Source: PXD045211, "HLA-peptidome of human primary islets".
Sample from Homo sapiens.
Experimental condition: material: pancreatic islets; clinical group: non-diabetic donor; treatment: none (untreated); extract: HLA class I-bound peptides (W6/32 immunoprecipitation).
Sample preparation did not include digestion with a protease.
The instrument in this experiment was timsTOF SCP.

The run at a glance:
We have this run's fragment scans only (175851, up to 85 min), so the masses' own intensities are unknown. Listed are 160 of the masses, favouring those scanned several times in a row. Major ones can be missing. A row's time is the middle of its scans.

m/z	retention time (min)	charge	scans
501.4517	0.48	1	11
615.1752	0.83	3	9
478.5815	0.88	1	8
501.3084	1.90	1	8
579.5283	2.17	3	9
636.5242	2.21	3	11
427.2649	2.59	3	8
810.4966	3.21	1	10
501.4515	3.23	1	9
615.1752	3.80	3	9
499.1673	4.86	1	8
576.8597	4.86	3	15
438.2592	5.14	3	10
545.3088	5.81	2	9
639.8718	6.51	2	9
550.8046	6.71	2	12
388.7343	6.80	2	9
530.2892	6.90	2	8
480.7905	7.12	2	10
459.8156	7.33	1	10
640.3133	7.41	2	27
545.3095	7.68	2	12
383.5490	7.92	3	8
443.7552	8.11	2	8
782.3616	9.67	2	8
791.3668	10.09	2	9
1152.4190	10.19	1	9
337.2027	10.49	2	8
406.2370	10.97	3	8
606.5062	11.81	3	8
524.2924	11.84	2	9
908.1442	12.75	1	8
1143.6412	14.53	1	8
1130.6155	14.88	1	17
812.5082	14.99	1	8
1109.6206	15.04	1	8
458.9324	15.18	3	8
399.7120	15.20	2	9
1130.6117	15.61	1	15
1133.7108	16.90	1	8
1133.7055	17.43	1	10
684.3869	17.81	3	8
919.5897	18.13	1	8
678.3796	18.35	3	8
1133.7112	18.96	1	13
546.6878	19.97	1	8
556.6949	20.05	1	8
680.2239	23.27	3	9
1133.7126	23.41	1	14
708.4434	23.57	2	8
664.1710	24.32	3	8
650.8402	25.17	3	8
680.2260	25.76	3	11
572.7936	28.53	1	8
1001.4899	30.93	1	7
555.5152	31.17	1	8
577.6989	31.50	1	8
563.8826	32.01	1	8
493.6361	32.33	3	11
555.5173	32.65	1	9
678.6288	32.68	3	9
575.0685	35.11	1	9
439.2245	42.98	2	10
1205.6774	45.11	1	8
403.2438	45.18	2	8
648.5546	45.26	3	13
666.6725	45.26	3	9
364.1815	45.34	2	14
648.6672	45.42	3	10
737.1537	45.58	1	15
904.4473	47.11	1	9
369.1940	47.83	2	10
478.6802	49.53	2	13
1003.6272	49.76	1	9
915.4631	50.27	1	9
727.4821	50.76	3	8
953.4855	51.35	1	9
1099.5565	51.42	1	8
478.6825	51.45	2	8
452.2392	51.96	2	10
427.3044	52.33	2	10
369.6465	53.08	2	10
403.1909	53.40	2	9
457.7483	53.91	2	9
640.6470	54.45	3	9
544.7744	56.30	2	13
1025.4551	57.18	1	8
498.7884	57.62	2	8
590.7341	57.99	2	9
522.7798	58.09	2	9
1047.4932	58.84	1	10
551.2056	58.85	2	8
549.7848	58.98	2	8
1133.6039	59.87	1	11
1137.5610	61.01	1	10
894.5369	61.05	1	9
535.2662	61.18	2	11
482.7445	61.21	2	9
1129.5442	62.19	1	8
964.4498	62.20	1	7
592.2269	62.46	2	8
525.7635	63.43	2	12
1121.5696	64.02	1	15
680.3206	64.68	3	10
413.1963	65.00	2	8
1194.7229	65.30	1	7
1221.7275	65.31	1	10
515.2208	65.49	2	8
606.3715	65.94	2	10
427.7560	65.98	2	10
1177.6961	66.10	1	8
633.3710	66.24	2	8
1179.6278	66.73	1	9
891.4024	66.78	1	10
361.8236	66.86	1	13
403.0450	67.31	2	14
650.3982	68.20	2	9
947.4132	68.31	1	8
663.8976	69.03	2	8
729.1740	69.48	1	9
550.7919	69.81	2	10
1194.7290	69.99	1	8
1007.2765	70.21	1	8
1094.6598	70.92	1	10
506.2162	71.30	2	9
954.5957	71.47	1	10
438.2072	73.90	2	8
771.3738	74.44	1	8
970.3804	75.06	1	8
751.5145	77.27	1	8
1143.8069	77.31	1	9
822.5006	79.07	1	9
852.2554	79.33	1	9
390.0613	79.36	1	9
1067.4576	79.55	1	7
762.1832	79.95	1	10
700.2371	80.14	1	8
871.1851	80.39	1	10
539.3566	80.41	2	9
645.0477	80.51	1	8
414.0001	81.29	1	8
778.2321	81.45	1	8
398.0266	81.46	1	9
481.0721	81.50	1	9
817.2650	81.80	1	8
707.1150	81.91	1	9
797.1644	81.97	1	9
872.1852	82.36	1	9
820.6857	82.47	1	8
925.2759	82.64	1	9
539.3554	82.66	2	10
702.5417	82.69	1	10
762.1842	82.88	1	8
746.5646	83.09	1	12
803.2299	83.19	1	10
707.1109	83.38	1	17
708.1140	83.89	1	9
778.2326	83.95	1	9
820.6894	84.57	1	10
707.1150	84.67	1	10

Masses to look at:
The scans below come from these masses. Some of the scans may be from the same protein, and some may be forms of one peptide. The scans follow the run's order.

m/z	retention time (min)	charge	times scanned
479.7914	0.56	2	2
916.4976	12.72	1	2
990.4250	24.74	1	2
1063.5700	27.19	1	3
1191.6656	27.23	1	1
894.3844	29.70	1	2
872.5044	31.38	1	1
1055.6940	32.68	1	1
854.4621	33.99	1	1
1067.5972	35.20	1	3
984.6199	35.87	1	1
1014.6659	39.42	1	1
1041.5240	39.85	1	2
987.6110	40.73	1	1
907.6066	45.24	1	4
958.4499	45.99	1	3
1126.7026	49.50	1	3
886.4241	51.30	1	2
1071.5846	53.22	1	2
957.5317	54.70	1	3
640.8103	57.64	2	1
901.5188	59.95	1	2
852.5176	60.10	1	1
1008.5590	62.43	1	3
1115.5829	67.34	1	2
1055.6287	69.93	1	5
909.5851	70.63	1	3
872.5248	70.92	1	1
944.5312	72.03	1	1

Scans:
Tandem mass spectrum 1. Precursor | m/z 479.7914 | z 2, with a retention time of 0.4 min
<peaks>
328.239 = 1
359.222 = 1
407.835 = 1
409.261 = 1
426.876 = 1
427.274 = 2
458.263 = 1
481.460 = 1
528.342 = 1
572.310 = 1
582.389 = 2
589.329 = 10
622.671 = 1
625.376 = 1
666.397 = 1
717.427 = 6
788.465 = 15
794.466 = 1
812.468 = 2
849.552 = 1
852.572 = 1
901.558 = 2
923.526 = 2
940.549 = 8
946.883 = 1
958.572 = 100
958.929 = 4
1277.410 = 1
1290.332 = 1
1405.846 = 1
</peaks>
Annotation: 359.222 -> y7++ | 409.261 -> b5-H2O+ | 427.274 -> b5+ | 572.310 -> y6-NH3+ | 589.329 -> y6+ | 666.397 -> b8-H2O+ | 717.427 -> y7+ | 788.465 -> y8+ | 794.466 -> b9-H2O+ | 812.468 -> b9+ | 901.558 -> y9+ | 958.572 -> prec+
Hits:
1. GIAKGVGTQK, 99%

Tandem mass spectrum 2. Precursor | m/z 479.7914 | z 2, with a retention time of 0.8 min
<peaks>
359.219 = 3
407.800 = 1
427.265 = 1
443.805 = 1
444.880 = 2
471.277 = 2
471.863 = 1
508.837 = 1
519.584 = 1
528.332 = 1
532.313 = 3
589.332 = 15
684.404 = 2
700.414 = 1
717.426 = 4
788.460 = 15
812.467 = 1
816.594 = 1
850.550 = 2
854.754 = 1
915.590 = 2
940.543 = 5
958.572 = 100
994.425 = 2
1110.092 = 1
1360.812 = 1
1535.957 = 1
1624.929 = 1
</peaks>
The same precursor as scan 1 and at about the same time. Recurring here: that scan's b5+, b9+, y6+, y7+, y7++ and y8+.
Annotation: 359.219 -> y7++ | 427.265 -> b5+ | 471.277 -> prec-NH3++ | 532.313 -> y5+ | 589.332 -> y6+ | 684.404 -> b8+ | 700.414 -> y7-NH3+ | 717.426 -> y7+ | 788.460 -> y8+ | 812.467 -> b9+ | 958.572 -> prec+
Hits:
1. GIAKGVGTQK, 99%

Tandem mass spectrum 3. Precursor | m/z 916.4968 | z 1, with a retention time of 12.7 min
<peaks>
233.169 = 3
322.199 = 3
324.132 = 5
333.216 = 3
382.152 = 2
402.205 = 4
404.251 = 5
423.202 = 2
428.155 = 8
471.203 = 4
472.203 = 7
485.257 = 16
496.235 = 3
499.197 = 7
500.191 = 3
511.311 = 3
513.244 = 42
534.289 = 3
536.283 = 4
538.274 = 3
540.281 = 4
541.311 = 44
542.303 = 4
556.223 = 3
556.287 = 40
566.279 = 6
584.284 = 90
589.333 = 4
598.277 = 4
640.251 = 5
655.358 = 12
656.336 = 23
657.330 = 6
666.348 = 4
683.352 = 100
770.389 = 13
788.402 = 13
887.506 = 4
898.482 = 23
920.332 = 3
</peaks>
Annotation: 233.169 -> a2+ | 324.132 -> DHA internal | 333.216 -> y3+ | 404.251 -> y4+ | 423.202 -> DHAV internal | 471.203 -> FDHA internal | 485.257 -> a4+ | 513.244 -> b4+ | 541.311 -> y5+ | 556.287 -> a5+ | 566.279 -> b5-H2O+ | 584.284 -> b5+ | 655.358 -> a6+ | 656.336 -> y6+ | 657.330 -> y6+ isotope | 683.352 -> b6+ | 770.389 -> b7+ | 898.482 -> prec-H2O+
Hits:
1. LFDHAVSK, 99%

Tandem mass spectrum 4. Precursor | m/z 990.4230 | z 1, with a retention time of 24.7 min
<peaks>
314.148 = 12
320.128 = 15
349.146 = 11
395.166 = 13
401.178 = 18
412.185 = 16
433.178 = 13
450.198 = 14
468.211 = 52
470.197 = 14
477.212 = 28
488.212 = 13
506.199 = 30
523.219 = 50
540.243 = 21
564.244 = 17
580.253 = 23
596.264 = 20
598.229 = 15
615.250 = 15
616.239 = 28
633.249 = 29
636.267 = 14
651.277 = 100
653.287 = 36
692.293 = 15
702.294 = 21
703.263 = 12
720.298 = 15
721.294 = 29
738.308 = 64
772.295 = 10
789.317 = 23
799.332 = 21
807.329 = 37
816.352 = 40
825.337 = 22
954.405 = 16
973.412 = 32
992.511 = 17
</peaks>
Annotation: 314.148 -> GQQ internal | 349.146 -> YGQ internal | 395.166 -> b4+ | 401.178 -> GQQS internal | 450.198 -> y4-H2O+ | 468.211 -> y4+ | 477.212 -> YGQQ internal | 506.199 -> b5-NH3+ | 523.219 -> b5+ | 596.264 -> y5+ | 633.249 -> b6-H2O+ | 636.267 -> y6-NH3+ | 651.277 -> b6+ | 653.287 -> y6+ | 720.298 -> b7-H2O+ | 721.294 -> b7-NH3+ | 738.308 -> b7+ | 799.332 -> y7-NH3+ | 807.329 -> b8-H2O+ | 816.352 -> y7+ | 825.337 -> b8+ | 973.412 -> prec-NH3+
Hits:
1. SSYGQQSSF, 99%

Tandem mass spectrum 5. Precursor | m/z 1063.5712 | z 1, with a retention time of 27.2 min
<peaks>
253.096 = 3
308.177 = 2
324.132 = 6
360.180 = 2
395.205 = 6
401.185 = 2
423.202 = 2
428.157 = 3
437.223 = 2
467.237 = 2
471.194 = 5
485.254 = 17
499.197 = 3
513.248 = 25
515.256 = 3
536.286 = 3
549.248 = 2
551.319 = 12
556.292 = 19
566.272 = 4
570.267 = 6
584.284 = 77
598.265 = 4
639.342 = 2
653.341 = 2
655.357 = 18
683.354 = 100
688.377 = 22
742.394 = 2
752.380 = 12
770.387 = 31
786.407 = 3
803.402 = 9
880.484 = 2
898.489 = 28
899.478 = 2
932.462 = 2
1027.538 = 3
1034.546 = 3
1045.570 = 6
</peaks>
Against scan 3, this peptide measures about 147.07 Da heavier. Shared peaks include that scan's b4+, b5+, b6+ and b7+. Moved by the same mass: that scan's y4+ to 551.319 (y5+ here), y5+ to 688.377 (y6+ here), y6+ to 803.402 (y7+ here).
Annotation: 253.096 -> DH internal | 308.177 -> HAV internal | 324.132 -> DHA internal | 395.205 -> HAVS internal | 423.202 -> DHAV internal | 471.194 -> FDHA internal | 485.254 -> a4+ | 513.248 -> b4+ | 551.319 -> y5+ | 556.292 -> a5+ | 566.272 -> b5-H2O+ | 584.284 -> b5+ | 655.357 -> a6+ | 683.354 -> b6+ | 688.377 -> y6+ | 742.394 -> a7+ | 752.380 -> b7-H2O+ | 770.387 -> b7+ | 803.402 -> y7+ | 880.484 -> b8-H2O+ | 898.489 -> b8+ | 899.478 -> b8+ isotope | 932.462 -> y8-H2O+
Hits:
1. LFDHAVSKF, 99%

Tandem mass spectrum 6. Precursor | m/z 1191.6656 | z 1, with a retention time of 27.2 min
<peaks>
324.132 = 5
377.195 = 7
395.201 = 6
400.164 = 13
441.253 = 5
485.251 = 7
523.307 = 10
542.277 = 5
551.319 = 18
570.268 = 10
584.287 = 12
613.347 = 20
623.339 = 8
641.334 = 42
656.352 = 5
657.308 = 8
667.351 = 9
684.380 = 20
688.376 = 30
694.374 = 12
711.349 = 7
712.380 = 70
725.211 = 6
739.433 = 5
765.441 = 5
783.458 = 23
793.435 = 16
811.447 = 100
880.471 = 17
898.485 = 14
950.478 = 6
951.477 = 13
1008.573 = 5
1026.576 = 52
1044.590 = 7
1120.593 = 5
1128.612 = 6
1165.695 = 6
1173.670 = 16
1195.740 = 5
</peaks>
Against scan 5, this peptide measures about 128.09 Da heavier. The peaks in common include scan 5's y5+ and y6+. Moved by the same mass: that scan's b4+ to 641.334 (b5+ here), b5+ to 712.380 (b6+ here), b6+ to 811.447 (b7+ here), b7+ to 898.485 (b8+ here), b8+ to 1026.576 (b9+ here).
Annotation: 324.132 -> DHA internal | 395.201 -> HAVS internal | 400.164 -> FDH internal | 551.319 -> y5+ | 613.347 -> a5+ | 623.339 -> b5-H2O+ | 641.334 -> b5+ | 684.380 -> a6+ | 688.376 -> y6+ | 694.374 -> b6-H2O+ | 712.380 -> b6+ | 783.458 -> a7+ | 793.435 -> b7-H2O+ | 811.447 -> b7+ | 880.471 -> b8-H2O+ | 898.485 -> b8+ | 950.478 -> y8+ | 1008.573 -> b9-H2O+ | 1026.576 -> b9+
Hits:
1. KLFDHAVSKF, 99%

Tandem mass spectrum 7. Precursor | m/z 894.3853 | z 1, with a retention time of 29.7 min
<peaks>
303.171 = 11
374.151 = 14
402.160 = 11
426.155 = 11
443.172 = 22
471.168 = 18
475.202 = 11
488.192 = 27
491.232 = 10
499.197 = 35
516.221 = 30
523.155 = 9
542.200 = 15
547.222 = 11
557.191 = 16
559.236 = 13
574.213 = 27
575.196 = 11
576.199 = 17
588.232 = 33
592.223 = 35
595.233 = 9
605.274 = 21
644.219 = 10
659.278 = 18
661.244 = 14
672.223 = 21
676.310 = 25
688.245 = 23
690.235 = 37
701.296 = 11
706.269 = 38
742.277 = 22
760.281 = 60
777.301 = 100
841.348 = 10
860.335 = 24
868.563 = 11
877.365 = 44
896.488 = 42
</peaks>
Annotation: 303.171 -> y3+ | 374.151 -> MANG internal | 443.172 -> b5-H2O+ | 491.232 -> y5+ | 574.213 -> b6-H2O+ | 575.196 -> b6-NH3+ | 592.223 -> b6+ | 605.274 -> y6+ | 659.278 -> y7-NH3+ | 676.310 -> y7+ | 706.269 -> b7+ | 760.281 -> b8-NH3+ | 777.301 -> b8+ | 877.365 -> prec-NH3+
Hits:
1. SMANGMNAV, 99%

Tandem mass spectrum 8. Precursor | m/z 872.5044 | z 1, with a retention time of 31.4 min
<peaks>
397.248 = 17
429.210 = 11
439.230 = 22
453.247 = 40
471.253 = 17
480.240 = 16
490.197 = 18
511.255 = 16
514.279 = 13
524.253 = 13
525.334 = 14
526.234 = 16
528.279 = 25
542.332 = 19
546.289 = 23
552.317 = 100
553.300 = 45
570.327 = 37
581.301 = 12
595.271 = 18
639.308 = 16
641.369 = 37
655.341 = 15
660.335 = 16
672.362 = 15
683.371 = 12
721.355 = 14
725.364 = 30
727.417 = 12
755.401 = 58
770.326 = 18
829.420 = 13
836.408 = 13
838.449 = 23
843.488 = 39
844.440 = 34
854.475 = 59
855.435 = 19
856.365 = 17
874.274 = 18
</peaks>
Annotation: 453.247 -> b5-H2O+ | 471.253 -> b5+ | 528.279 -> y6-H2O+ | 542.332 -> a6+ | 546.289 -> y6+ | 552.317 -> b6-H2O+ | 553.300 -> b6-NH3+ | 570.327 -> b6+ | 641.369 -> b7+ | 660.335 -> y7+ | 727.417 -> a8+ | 755.401 -> b8+ | 854.475 -> prec-H2O+ | 855.435 -> prec-NH3+
Hits:
1. VINGSVANV, 90%

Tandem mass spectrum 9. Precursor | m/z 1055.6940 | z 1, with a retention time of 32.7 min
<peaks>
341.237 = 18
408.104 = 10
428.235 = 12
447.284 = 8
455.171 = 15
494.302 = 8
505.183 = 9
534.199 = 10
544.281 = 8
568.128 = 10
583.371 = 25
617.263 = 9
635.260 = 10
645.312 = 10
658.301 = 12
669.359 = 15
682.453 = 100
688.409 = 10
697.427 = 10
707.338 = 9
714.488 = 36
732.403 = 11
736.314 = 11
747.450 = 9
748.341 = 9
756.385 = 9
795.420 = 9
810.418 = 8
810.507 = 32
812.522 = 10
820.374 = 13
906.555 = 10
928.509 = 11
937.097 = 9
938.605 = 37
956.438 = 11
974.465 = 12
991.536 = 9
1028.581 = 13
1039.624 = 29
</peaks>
Annotation: 682.453 -> b6+ | 714.488 -> y6+ | 810.507 -> b7+ | 938.605 -> b8+
Hits:
1. ILDKIVQKV, 95%

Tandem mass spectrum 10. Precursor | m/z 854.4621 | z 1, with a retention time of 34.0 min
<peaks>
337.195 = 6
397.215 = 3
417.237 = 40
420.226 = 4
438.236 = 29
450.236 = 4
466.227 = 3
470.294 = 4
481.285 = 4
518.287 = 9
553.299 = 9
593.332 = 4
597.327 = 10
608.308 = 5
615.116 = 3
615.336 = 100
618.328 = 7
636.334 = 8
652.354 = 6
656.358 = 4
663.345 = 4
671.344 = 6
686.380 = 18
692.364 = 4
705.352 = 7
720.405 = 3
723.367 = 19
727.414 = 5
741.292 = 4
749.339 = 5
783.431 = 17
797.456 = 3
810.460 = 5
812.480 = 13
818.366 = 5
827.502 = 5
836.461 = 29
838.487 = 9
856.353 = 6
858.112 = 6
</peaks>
Annotation: 337.195 -> b4+ | 397.215 -> PTPT internal | 417.237 -> y4+ | 420.226 -> b5-H2O+ | 438.236 -> b5+ | 518.287 -> y5+ | 597.327 -> y6-H2O+ | 615.336 -> y6+ | 618.328 -> b7-H2O+ | 636.334 -> b7+ | 686.380 -> y7+ | 705.352 -> b8-H2O+ | 723.367 -> b8+ | 783.431 -> y8+ | 836.461 -> prec-H2O+
Hits:
1. APAPTPTSL, 99%

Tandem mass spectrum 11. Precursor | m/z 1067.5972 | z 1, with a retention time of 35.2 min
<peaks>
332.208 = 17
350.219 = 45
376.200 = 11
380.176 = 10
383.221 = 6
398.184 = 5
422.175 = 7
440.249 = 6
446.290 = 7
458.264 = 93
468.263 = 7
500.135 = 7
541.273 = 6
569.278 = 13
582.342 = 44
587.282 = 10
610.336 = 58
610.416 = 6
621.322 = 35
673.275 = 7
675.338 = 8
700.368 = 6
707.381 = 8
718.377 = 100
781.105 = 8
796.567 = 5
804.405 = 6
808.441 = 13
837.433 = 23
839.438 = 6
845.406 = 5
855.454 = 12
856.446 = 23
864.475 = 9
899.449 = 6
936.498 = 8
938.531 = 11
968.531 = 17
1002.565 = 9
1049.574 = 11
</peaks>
Annotation: 350.219 -> b3+ | 398.184 -> HPY internal | 440.249 -> y4-H2O+ | 458.264 -> y4+ | 582.342 -> a5+ | 587.282 -> PYPTQ internal | 610.336 -> b5+ | 621.322 -> y5+ | 700.368 -> y6-H2O+ | 707.381 -> b6+ | 718.377 -> y6+ | 808.441 -> b7+ | 837.433 -> y7-H2O+ | 855.454 -> y7+ | 936.498 -> b8+ | 968.531 -> y8+ | 1049.574 -> prec-H2O+
Hits:
1. VLHPYPTQI, 99%

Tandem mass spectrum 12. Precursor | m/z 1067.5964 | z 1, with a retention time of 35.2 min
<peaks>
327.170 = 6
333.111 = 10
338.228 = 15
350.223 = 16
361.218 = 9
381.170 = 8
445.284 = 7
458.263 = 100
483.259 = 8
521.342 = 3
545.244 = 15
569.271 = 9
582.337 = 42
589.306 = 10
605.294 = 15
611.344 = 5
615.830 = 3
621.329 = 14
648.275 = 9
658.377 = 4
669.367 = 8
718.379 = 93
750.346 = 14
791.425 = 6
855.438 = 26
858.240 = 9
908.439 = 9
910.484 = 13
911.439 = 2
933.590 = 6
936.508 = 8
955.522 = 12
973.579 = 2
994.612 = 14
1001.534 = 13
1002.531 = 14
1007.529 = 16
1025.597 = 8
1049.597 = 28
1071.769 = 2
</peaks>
Same precursor as scan 11 and at about the same time. Recurring here: scan 11's b3+, b8+, y4+, y5+, y6+ and y7+.
Annotation: 327.170 -> PTQ internal | 350.223 -> b3+ | 361.218 -> y3+ | 458.263 -> y4+ | 621.329 -> y5+ | 718.379 -> y6+ | 855.438 -> y7+ | 936.508 -> b8+ | 1049.597 -> prec-H2O+
Hits:
1. VLHPYPTQI, 99%

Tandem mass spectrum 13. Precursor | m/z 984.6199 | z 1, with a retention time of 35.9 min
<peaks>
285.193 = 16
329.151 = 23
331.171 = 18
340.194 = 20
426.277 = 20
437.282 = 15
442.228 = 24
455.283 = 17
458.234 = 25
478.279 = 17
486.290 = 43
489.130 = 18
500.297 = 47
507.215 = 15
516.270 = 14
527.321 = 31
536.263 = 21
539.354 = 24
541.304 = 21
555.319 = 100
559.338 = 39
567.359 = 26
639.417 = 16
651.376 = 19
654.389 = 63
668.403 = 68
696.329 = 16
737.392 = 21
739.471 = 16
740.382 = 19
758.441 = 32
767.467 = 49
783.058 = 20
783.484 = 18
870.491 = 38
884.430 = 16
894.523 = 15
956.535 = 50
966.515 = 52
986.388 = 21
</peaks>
Annotation: 329.151 -> AQE internal | 426.277 -> b4+ | 442.228 -> LAQE internal | 527.321 -> a5+ | 555.319 -> b5+ | 559.338 -> y5+ | 651.376 -> b6-NH3+ | 668.403 -> b6+ | 739.471 -> a7+ | 758.441 -> y7+ | 767.467 -> b7+
Hits:
1. ILAQEIVKA, 90%

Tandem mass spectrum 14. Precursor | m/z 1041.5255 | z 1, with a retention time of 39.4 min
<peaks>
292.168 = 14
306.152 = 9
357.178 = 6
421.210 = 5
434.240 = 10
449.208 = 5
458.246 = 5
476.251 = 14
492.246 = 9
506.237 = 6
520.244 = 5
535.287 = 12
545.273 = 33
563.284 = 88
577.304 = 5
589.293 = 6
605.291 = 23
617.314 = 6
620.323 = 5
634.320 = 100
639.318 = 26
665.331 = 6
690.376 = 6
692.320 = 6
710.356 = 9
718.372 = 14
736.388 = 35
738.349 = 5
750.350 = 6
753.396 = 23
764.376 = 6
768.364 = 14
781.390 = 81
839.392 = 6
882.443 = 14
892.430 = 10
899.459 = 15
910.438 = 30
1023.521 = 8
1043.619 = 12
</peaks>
Annotation: 292.168 -> YK internal | 421.210 -> YKE internal | 434.240 -> b4+ | 476.251 -> KEAF internal | 492.246 -> AYKE internal | 535.287 -> a5+ | 545.273 -> b5-H2O+ | 563.284 -> b5+ | 634.320 -> b6+ | 718.372 -> y6-H2O+ | 736.388 -> y6+ | 753.396 -> a7+ | 781.390 -> b7+ | 882.443 -> a8+ | 892.430 -> b8-H2O+ | 899.459 -> y7+ | 910.438 -> b8+ | 1023.521 -> prec-H2O+
Hits:
1. AAYKEAFEI, 99%

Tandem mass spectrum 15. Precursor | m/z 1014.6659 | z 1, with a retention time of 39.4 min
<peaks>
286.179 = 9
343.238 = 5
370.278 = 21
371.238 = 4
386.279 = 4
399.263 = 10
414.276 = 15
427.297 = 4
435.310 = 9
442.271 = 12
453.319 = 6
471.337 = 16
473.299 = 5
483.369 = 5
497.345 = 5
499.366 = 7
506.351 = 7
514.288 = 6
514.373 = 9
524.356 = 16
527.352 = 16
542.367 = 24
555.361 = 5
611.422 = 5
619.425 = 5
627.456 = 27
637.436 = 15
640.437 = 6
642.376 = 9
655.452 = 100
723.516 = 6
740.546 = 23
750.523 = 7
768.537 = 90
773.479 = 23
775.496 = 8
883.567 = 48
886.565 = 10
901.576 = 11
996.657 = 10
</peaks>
Annotation: 286.179 -> TAL internal | 343.238 -> LKT internal | 399.263 -> TALL internal | 414.276 -> LKTA internal | 453.319 -> b4-H2O+ | 473.299 -> y4+ | 514.373 -> a5+ | 524.356 -> b5-H2O+ | 542.367 -> b5+ | 627.456 -> a6+ | 637.436 -> b6-H2O+ | 655.452 -> b6+ | 740.546 -> a7+ | 750.523 -> b7-H2O+ | 768.537 -> b7+ | 773.479 -> y7+ | 883.567 -> b8+ | 886.565 -> y8+ | 996.657 -> prec-H2O+
Hits:
1. KLKTALLDI, 99%

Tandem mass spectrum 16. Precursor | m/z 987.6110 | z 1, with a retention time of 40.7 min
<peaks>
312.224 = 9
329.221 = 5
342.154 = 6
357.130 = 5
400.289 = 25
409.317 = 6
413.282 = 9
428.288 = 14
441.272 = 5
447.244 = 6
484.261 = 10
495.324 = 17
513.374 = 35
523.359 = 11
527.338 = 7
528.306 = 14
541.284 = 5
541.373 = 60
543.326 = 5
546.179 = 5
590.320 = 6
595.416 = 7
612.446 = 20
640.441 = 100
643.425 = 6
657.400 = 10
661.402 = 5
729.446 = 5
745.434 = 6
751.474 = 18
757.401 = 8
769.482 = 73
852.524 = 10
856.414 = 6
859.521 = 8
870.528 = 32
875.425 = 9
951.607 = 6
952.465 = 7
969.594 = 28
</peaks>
Annotation: 312.224 -> VIV internal | 329.221 -> b3+ | 400.289 -> a4+ | 413.282 -> ISVI internal | 428.288 -> b4+ | 441.272 -> VIVE internal | 447.244 -> y4+ | 513.374 -> a5+ | 523.359 -> b5-H2O+ | 541.373 -> b5+ | 612.446 -> a6+ | 640.441 -> b6+ | 751.474 -> b7-H2O+ | 769.482 -> b7+ | 852.524 -> b8-H2O+ | 859.521 -> y8+ | 870.528 -> b8+ | 969.594 -> prec-H2O+
Hits:
1. KISVIVETV, 98%

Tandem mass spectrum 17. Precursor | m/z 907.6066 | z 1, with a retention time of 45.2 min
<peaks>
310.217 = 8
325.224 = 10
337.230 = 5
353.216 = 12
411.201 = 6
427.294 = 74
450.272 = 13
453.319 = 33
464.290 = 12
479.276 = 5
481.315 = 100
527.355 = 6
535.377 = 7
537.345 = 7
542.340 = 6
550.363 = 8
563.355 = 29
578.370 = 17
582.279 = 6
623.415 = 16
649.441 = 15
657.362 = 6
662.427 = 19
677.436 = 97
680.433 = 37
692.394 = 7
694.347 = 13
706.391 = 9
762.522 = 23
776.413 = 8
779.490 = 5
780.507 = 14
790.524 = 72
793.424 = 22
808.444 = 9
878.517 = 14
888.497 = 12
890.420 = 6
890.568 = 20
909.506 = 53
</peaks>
Annotation: 310.217 -> PVL internal | 353.216 -> VGPV internal | 427.294 -> y4+ | 453.319 -> a5+ | 464.290 -> b5-NH3+ | 481.315 -> b5+ | 578.370 -> b6+ | 623.415 -> y6+ | 649.441 -> a7+ | 677.436 -> b7+ | 680.433 -> y7+ | 762.522 -> a8+ | 790.524 -> b8+ | 890.568 -> prec-NH3+
Hits:
1. KVGPVPVLV, 99%

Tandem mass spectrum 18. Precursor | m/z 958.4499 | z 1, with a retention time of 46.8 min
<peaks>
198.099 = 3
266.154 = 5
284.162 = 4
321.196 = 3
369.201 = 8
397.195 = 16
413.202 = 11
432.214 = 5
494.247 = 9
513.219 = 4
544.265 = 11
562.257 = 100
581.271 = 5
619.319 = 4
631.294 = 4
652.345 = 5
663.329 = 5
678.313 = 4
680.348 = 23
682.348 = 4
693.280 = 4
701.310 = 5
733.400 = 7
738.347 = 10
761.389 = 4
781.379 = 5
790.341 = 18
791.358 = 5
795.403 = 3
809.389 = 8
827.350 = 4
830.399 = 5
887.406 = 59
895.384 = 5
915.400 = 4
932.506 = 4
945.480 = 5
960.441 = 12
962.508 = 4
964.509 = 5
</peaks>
Annotation: 266.154 -> b3+ | 284.162 -> PSV internal | 369.201 -> a4+ | 397.195 -> b4+ | 413.202 -> PSVE internal | 494.247 -> b5+ | 562.257 -> y5+ | 581.271 -> b6+ | 652.345 -> a7+ | 680.348 -> b7+ | 790.341 -> y7+ | 791.358 -> y7+ isotope | 809.389 -> b8+ | 887.406 -> y8+
Hits:
1. APPMPSVEM, 99%

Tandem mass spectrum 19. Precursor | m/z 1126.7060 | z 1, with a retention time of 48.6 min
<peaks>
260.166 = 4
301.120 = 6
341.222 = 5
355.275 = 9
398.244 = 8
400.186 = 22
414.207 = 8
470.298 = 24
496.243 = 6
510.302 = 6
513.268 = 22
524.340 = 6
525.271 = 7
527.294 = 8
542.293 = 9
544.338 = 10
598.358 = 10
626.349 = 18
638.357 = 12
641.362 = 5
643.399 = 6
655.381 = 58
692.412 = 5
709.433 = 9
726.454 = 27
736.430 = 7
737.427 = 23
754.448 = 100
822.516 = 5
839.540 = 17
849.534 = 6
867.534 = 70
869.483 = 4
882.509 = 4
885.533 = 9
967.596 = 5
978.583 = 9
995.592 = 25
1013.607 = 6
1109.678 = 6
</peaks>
Annotation: 260.166 -> y2+ | 301.120 -> DGQ internal | 341.222 -> QVI internal | 355.275 -> b3+ | 398.244 -> GQVI internal | 400.186 -> DGQV internal | 414.207 -> IDGQ internal | 470.298 -> b4+ | 510.302 -> b5-NH3+ | 638.357 -> b6-NH3+ | 655.381 -> b6+ | 726.454 -> a7+ | 736.430 -> b7-H2O+ | 737.427 -> b7-NH3+ | 754.448 -> b7+ | 839.540 -> a8+ | 849.534 -> b8-H2O+ | 867.534 -> b8+ | 967.596 -> a9+ | 978.583 -> b9-NH3+ | 995.592 -> b9+ | 1109.678 -> prec-NH3+
Hits:
1. KLIDGQVIQL, 99%

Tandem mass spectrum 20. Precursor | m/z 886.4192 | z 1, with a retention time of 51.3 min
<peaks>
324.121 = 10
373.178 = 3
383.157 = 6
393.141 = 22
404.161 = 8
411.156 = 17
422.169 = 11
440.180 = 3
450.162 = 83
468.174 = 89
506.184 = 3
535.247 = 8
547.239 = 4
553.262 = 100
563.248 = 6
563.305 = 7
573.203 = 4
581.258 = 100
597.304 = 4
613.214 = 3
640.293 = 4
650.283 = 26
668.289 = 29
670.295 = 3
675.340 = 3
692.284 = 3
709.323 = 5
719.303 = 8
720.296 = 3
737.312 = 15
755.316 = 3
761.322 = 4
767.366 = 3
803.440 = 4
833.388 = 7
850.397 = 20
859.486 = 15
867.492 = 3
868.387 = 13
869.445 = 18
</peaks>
Annotation: 324.121 -> b3+ | 373.178 -> DSGI internal | 383.157 -> a4+ | 393.141 -> b4-H2O+ | 411.156 -> b4+ | 440.180 -> a5+ | 450.162 -> b5-H2O+ | 468.174 -> b5+ | 553.262 -> a6+ | 563.248 -> b6-H2O+ | 563.305 -> y6+ | 581.258 -> b6+ | 640.293 -> a7+ | 650.283 -> b7-H2O+ | 668.289 -> b7+ | 737.312 -> b8-H2O+ | 755.316 -> b8+
Hits:
1. [-17.0265]-QPDSGISSI, 99%

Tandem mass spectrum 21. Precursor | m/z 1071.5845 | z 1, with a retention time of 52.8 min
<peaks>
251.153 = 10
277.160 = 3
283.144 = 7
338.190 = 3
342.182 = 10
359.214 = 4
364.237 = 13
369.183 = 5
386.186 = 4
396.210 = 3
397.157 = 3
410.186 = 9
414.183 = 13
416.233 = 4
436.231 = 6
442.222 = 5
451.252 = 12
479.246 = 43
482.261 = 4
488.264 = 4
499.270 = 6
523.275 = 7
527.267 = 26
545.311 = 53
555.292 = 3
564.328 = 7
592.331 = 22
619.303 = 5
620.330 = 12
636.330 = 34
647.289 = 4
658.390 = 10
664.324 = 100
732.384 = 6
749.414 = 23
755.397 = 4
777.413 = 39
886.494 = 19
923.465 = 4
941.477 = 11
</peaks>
Annotation: 251.153 -> IH internal | 277.160 -> y2-H2O+ | 283.144 -> b3+ | 342.182 -> PMI internal | 364.237 -> IHI internal | 386.186 -> a4+ | 397.157 -> b4-NH3+ | 414.183 -> b4+ | 479.246 -> PMIH internal | 499.270 -> a5+ | 527.267 -> b5+ | 545.311 -> y4+ | 592.331 -> PMIHI internal | 636.330 -> a6+ | 647.289 -> b6-NH3+ | 658.390 -> y5+ | 664.324 -> b6+ | 749.414 -> a7+ | 755.397 -> PMIHIY internal | 777.413 -> b7+ | 886.494 -> y7+ | 923.465 -> b8-NH3+
Hits:
1. GQPMIHIYL, 99%

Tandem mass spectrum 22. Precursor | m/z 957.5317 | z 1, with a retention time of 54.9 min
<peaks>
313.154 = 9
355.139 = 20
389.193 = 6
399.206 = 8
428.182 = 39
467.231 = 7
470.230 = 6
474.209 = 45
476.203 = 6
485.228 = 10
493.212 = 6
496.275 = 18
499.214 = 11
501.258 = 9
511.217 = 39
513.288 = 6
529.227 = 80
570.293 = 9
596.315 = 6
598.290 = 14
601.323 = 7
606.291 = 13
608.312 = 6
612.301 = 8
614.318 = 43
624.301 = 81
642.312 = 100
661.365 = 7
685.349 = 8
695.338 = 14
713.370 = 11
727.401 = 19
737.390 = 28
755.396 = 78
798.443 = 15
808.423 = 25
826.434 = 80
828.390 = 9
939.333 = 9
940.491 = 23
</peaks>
Annotation: 313.154 -> b3+ | 428.182 -> b4+ | 511.217 -> b5-H2O+ | 529.227 -> b5+ | 614.318 -> a6+ | 624.301 -> b6-H2O+ | 642.312 -> b6+ | 727.401 -> a7+ | 737.390 -> b7-H2O+ | 755.396 -> b7+ | 798.443 -> a8+ | 808.423 -> b8-H2O+ | 826.434 -> b8+
Hits:
1. PQSDTILAI, 99%

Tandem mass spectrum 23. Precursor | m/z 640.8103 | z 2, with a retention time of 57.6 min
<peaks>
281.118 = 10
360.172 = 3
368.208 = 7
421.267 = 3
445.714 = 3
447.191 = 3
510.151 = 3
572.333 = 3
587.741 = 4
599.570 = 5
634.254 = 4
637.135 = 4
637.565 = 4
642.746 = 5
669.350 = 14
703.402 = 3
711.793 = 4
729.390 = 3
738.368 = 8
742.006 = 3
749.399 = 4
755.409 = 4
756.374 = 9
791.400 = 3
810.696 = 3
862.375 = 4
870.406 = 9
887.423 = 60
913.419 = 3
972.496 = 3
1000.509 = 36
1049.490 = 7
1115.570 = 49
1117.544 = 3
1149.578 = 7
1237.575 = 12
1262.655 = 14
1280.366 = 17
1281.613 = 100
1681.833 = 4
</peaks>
Annotation: 281.118 -> y2+ | 368.208 -> b3+ | 447.191 -> SMLD internal | 669.350 -> b6+ | 738.368 -> b7-H2O+ | 756.374 -> b7+ | 870.406 -> b8-NH3+ | 887.423 -> b8+ | 913.419 -> y8+ | 1000.509 -> b9+
Hits:
1. RPNPGFSMLDF, 99%

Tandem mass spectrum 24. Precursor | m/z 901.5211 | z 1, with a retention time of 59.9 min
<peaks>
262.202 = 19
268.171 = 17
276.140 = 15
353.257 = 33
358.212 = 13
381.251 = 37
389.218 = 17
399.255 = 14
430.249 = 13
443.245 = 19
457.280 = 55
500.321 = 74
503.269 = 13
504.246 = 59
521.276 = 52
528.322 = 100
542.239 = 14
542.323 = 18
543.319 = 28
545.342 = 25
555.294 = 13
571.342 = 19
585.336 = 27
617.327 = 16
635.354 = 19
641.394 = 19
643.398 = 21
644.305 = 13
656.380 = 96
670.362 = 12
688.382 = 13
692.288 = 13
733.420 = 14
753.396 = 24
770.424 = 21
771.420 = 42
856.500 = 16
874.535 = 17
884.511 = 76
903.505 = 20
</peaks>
Annotation: 268.171 -> b3+ | 276.140 -> FQ internal | 353.257 -> a4+ | 381.251 -> b4+ | 389.218 -> LFQ internal | 457.280 -> PVLF internal | 500.321 -> a5+ | 503.269 -> y4-H2O+ | 504.246 -> y4-NH3+ | 521.276 -> y4+ | 528.322 -> b5+ | 585.336 -> PVLFQ internal | 617.327 -> y5-NH3+ | 656.380 -> b6+ | 733.420 -> y6+ | 753.396 -> b7-NH3+ | 770.424 -> b7+
Hits:
1. APVLFQNL, 65%
2. LVPAFQNL, 30%

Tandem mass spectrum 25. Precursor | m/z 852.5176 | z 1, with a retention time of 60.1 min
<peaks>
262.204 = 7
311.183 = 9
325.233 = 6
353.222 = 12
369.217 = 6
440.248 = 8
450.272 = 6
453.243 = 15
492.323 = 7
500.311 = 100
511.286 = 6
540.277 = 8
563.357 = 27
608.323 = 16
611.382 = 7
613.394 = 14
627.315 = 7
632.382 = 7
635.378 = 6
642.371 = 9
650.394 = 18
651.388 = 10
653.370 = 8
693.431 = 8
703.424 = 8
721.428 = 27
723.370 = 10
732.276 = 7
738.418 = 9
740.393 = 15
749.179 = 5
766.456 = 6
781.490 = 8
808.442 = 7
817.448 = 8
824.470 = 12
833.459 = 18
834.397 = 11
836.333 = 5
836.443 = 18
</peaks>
Annotation: 353.222 -> b4+ | 369.217 -> PLSA internal | 450.272 -> b5+ | 492.323 -> PALPL internal | 500.311 -> y5+ | 563.357 -> b6+ | 613.394 -> y6+ | 632.382 -> b7-H2O+ | 650.394 -> b7+ | 651.388 -> b7+ isotope | 693.431 -> a8+ | 703.424 -> b8-H2O+ | 721.428 -> b8+ | 781.490 -> y8+
Hits:
1. APALPLSAI, 99%

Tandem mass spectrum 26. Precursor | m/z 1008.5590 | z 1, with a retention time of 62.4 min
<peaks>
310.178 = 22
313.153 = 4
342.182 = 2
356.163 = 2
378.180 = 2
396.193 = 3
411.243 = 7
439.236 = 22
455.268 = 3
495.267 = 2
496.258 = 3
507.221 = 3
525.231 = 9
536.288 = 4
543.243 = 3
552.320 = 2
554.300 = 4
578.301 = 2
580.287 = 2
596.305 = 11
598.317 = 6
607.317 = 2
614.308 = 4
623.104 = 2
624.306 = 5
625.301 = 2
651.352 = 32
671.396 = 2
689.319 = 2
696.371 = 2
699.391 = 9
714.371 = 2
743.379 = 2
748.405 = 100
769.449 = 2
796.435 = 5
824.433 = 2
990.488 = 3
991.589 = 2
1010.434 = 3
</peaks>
Annotation: 310.178 -> y3+ | 342.182 -> PPF internal | 439.236 -> y4-H2O+ | 455.268 -> b4+ | 536.288 -> PPPFP internal | 552.320 -> b5+ | 554.300 -> y5+ | 651.352 -> y6+ | 671.396 -> a6+ | 699.391 -> b6+ | 748.405 -> y7+ | 796.435 -> b7+
Hits:
1. FLPPPFPPP, 99%

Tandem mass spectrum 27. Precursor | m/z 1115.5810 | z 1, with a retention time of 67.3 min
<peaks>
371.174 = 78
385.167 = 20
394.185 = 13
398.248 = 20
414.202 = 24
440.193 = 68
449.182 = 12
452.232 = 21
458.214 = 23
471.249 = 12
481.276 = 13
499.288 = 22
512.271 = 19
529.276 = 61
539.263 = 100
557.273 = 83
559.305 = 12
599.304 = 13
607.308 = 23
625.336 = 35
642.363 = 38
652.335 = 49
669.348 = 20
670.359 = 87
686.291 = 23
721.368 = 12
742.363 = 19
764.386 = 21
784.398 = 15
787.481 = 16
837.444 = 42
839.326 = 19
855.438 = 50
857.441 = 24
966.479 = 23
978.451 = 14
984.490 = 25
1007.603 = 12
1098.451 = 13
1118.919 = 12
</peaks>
Annotation: 371.174 -> b3+ | 458.214 -> b4+ | 529.276 -> a5+ | 539.263 -> b5-H2O+ | 557.273 -> b5+ | 559.305 -> y5+ | 642.363 -> a6+ | 652.335 -> b6-H2O+ | 670.359 -> b6+ | 784.398 -> b7+ | 837.444 -> b8-H2O+ | 855.438 -> b8+ | 966.479 -> b9-H2O+ | 984.490 -> b9+
Hits:
1. SPWSVLNAEL, 99%

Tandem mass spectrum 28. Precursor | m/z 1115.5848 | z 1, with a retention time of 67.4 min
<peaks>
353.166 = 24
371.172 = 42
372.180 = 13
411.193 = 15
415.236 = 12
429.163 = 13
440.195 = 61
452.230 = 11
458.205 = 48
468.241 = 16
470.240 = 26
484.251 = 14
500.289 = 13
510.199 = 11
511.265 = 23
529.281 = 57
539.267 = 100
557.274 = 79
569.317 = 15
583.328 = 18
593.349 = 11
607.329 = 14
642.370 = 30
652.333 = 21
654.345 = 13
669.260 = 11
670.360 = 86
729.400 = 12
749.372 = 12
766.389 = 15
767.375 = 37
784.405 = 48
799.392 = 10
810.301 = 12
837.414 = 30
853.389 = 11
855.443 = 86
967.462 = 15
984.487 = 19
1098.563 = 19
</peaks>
The same precursor as scan 27 and at about the same time. Shared peaks include scan 27's b3+, b4+, b5+, b6+, b7+, b8+ and b9+.
Annotation: 371.172 -> b3+ | 372.180 -> b3+ isotope | 458.205 -> b4+ | 470.240 -> PWSV internal | 529.281 -> a5+ | 539.267 -> b5-H2O+ | 557.274 -> b5+ | 583.328 -> PWSVL internal | 642.370 -> a6+ | 670.360 -> b6+ | 766.389 -> b7-H2O+ | 767.375 -> b7-NH3+ | 784.405 -> b7+ | 855.443 -> b8+ | 967.462 -> b9-NH3+ | 984.487 -> b9+ | 1098.563 -> prec-NH3+
Hits:
1. SPWSVLNAEL, 99%

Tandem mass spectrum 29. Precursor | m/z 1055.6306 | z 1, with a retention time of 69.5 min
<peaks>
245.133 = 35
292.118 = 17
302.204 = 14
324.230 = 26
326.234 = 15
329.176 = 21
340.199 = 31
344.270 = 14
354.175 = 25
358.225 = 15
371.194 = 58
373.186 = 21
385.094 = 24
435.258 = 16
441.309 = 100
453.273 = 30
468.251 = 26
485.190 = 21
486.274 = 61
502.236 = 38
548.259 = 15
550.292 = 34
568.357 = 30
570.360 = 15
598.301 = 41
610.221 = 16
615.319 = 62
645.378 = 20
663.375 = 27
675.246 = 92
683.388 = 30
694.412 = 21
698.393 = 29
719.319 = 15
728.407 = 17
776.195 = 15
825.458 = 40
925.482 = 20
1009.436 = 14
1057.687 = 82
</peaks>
Annotation: 245.133 -> b2+ | 324.230 -> PLL internal | 358.225 -> b3+ | 371.194 -> LQE internal | 373.186 -> MLQ internal | 441.309 -> y4+ | 453.273 -> EPLL internal | 468.251 -> LQEP internal | 486.274 -> b4+ | 502.236 -> MLQE internal | 570.360 -> y5+ | 598.301 -> b5-NH3+ | 615.319 -> b5+ | 825.458 -> b7+
Hits:
1. LMLQEPLLV, 99%

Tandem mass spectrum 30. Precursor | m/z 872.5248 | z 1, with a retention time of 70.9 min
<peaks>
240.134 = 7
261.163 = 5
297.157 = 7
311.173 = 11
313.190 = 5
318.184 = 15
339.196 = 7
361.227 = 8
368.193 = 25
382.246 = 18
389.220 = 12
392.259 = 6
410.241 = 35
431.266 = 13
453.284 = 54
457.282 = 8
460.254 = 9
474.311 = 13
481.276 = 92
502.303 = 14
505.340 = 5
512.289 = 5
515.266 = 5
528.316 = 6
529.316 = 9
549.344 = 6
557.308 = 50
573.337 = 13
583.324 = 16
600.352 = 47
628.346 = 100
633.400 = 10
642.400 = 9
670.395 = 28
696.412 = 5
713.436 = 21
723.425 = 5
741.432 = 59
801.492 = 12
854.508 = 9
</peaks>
Annotation: 240.134 -> b3+ | 261.163 -> LF internal | 297.157 -> PAAG internal | 311.173 -> b4+ | 313.190 -> AAGL internal | 318.184 -> GLF internal | 368.193 -> b5+ | 389.220 -> AGLF internal | 392.259 -> y3+ | 410.241 -> PAAGL internal | 431.266 -> GLFL internal | 453.284 -> a6+ | 481.276 -> b6+ | 505.340 -> y4+ | 557.308 -> PAAGLF internal | 600.352 -> a7+ | 628.346 -> b7+ | 633.400 -> y6+ | 713.436 -> a8+ | 723.425 -> b8-H2O+ | 741.432 -> b8+ | 801.492 -> y8+ | 854.508 -> prec-H2O+
Hits:
1. APAAGLFLL, 99%

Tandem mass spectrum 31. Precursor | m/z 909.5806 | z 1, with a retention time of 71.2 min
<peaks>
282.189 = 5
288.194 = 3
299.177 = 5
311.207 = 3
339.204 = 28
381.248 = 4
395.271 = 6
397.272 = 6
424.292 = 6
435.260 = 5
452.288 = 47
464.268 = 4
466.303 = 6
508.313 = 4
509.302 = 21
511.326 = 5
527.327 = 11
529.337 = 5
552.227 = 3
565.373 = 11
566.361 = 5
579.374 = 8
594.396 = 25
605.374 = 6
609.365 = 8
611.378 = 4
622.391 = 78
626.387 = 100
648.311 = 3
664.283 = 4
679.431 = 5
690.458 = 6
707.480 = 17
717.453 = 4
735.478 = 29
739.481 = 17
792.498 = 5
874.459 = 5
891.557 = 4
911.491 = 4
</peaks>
Annotation: 288.194 -> y3+ | 339.204 -> IPQ internal | 381.248 -> b4+ | 452.288 -> LIPQ internal | 509.302 -> b5+ | 529.337 -> y5+ | 594.396 -> a6+ | 605.374 -> b6-NH3+ | 609.365 -> y6-NH3+ | 622.391 -> b6+ | 626.387 -> y6+ | 707.480 -> a7+ | 717.453 -> b7-H2O+ | 735.478 -> b7+ | 739.481 -> y7+ | 792.498 -> b8+ | 891.557 -> prec-H2O+
Hits:
1. GLIPQLIGV, 50%
2. GLLPQLLGV, 50%

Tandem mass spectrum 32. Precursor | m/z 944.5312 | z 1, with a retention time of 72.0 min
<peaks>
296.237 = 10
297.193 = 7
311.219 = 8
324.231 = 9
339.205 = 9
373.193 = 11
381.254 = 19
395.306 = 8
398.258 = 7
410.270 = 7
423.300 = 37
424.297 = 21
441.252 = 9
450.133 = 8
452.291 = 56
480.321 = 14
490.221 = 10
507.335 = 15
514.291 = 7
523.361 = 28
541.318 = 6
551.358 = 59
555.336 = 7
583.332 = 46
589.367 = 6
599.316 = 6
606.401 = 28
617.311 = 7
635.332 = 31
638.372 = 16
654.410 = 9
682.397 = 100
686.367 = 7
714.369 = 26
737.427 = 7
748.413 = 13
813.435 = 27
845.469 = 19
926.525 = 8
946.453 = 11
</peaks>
Annotation: 324.231 -> PLL internal | 373.193 -> LGAM internal | 381.254 -> PLLG internal | 395.306 -> a4+ | 423.300 -> b4+ | 424.297 -> b4+ isotope | 452.291 -> PLLGA internal | 480.321 -> b5+ | 523.361 -> a6+ | 551.358 -> b6+ | 583.332 -> PLLGAM internal | 635.332 -> y6+ | 654.410 -> a7+ | 682.397 -> b7+ | 748.413 -> y7+ | 813.435 -> b8+ | 845.469 -> y8+ | 926.525 -> prec-H2O+
Hits:
1. VPLLGAMML, 99%

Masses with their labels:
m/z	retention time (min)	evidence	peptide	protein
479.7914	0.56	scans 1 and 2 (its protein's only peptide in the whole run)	GIAKGVGTQK	DDI2 (rests on one peptide)
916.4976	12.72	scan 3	LFDHAVSK	ACSL4
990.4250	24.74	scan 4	SSYGQQSSF	EWSR1
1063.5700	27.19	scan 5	LFDHAVSKF	ACSL4
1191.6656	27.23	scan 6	KLFDHAVSKF	ACSL4
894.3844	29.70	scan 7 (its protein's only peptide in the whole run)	SMANGMNAV	RAB40C (rests on one peptide)
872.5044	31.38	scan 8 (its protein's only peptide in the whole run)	VINGSVANV	ACOT1 (or a close relative) (rests on one peptide)
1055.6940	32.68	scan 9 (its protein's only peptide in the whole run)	ILDKIVQKV	FBXO25 (rests on one peptide)
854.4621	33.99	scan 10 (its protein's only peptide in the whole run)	APAPTPTSL	PDZK1 (or a close relative) (rests on one peptide)
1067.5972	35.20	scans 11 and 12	VLHPYPTQI	RPN1
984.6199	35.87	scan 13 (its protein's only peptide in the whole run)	ILAQEIVKA	SAE1 (rests on one peptide)
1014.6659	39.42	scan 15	KLKTALLDI	ACSL4
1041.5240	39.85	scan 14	AAYKEAFEI	YWHAH
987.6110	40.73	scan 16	KISVIVETV	RPN1
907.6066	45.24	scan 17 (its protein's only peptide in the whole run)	KVGPVPVLV	SEC61B (rests on one peptide)
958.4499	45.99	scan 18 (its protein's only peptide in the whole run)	APPMPSVEM	PCIF1 (rests on one peptide)
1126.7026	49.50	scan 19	KLIDGQVIQL	ZNF143
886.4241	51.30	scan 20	[-17.0265]-QPDSGISSI	RPN1
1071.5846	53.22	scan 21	GQPMIHIYL	EWSR1
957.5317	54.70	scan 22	PQSDTILAI	ZNF143
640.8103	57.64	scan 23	RPNPGFSMLDF	APMAP
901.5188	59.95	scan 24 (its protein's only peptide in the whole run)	APVLFQNL (uncertain)	ZKSCAN2, if the peptide is right (rests on one peptide)
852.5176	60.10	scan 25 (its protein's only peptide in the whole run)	APALPLSAI	SZT2 (rests on one peptide)
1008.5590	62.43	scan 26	FLPPPFPPP	EWSR1
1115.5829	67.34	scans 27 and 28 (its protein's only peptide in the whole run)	SPWSVLNAEL	LMTK2 (rests on one peptide)
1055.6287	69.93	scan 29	LMLQEPLLV	RPN1
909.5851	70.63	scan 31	GLIPQLIGV (I or L uncertain)	SLC25A12 (or a close relative)
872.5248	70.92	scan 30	APAAGLFLL	RPN1
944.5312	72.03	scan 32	VPLLGAMML	APMAP

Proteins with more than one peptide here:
- Scans 3, 5, 6 and 15: 4 peptides of Long-chain-fatty-acid--CoA ligase 4 (ACSL4, O60488). These scans cover residues 81-90 and 211-219 of its 711 residues.
- Scans 4, 21 and 26: 3 peptides of RNA-binding protein EWS (EWSR1, Q01844). These scans cover residues 259-267, 394-402 and 551-559 of its 656 residues.
- Scans 11, 12, 16, 20, 29 and 30: 5 peptides of Dolichyl-diphosphooligosaccharide--protein glycosyltransferase subunit 1 (RPN1, P04843). These scans cover residues 3-11, 126-134, 138-146, 269-277 and 434-442 of its 607 residues.
- Scans 19 and 22: 2 peptides of Zinc finger protein 143 (ZNF143, P52747). These scans cover residues 71-80 and 152-160 of its 638 residues.
- Scans 23 and 32: 2 peptides of Adipocyte plasma membrane-associated protein (APMAP, Q9HDC9). These scans cover residues 52-60 and 324-334 of its 416 residues.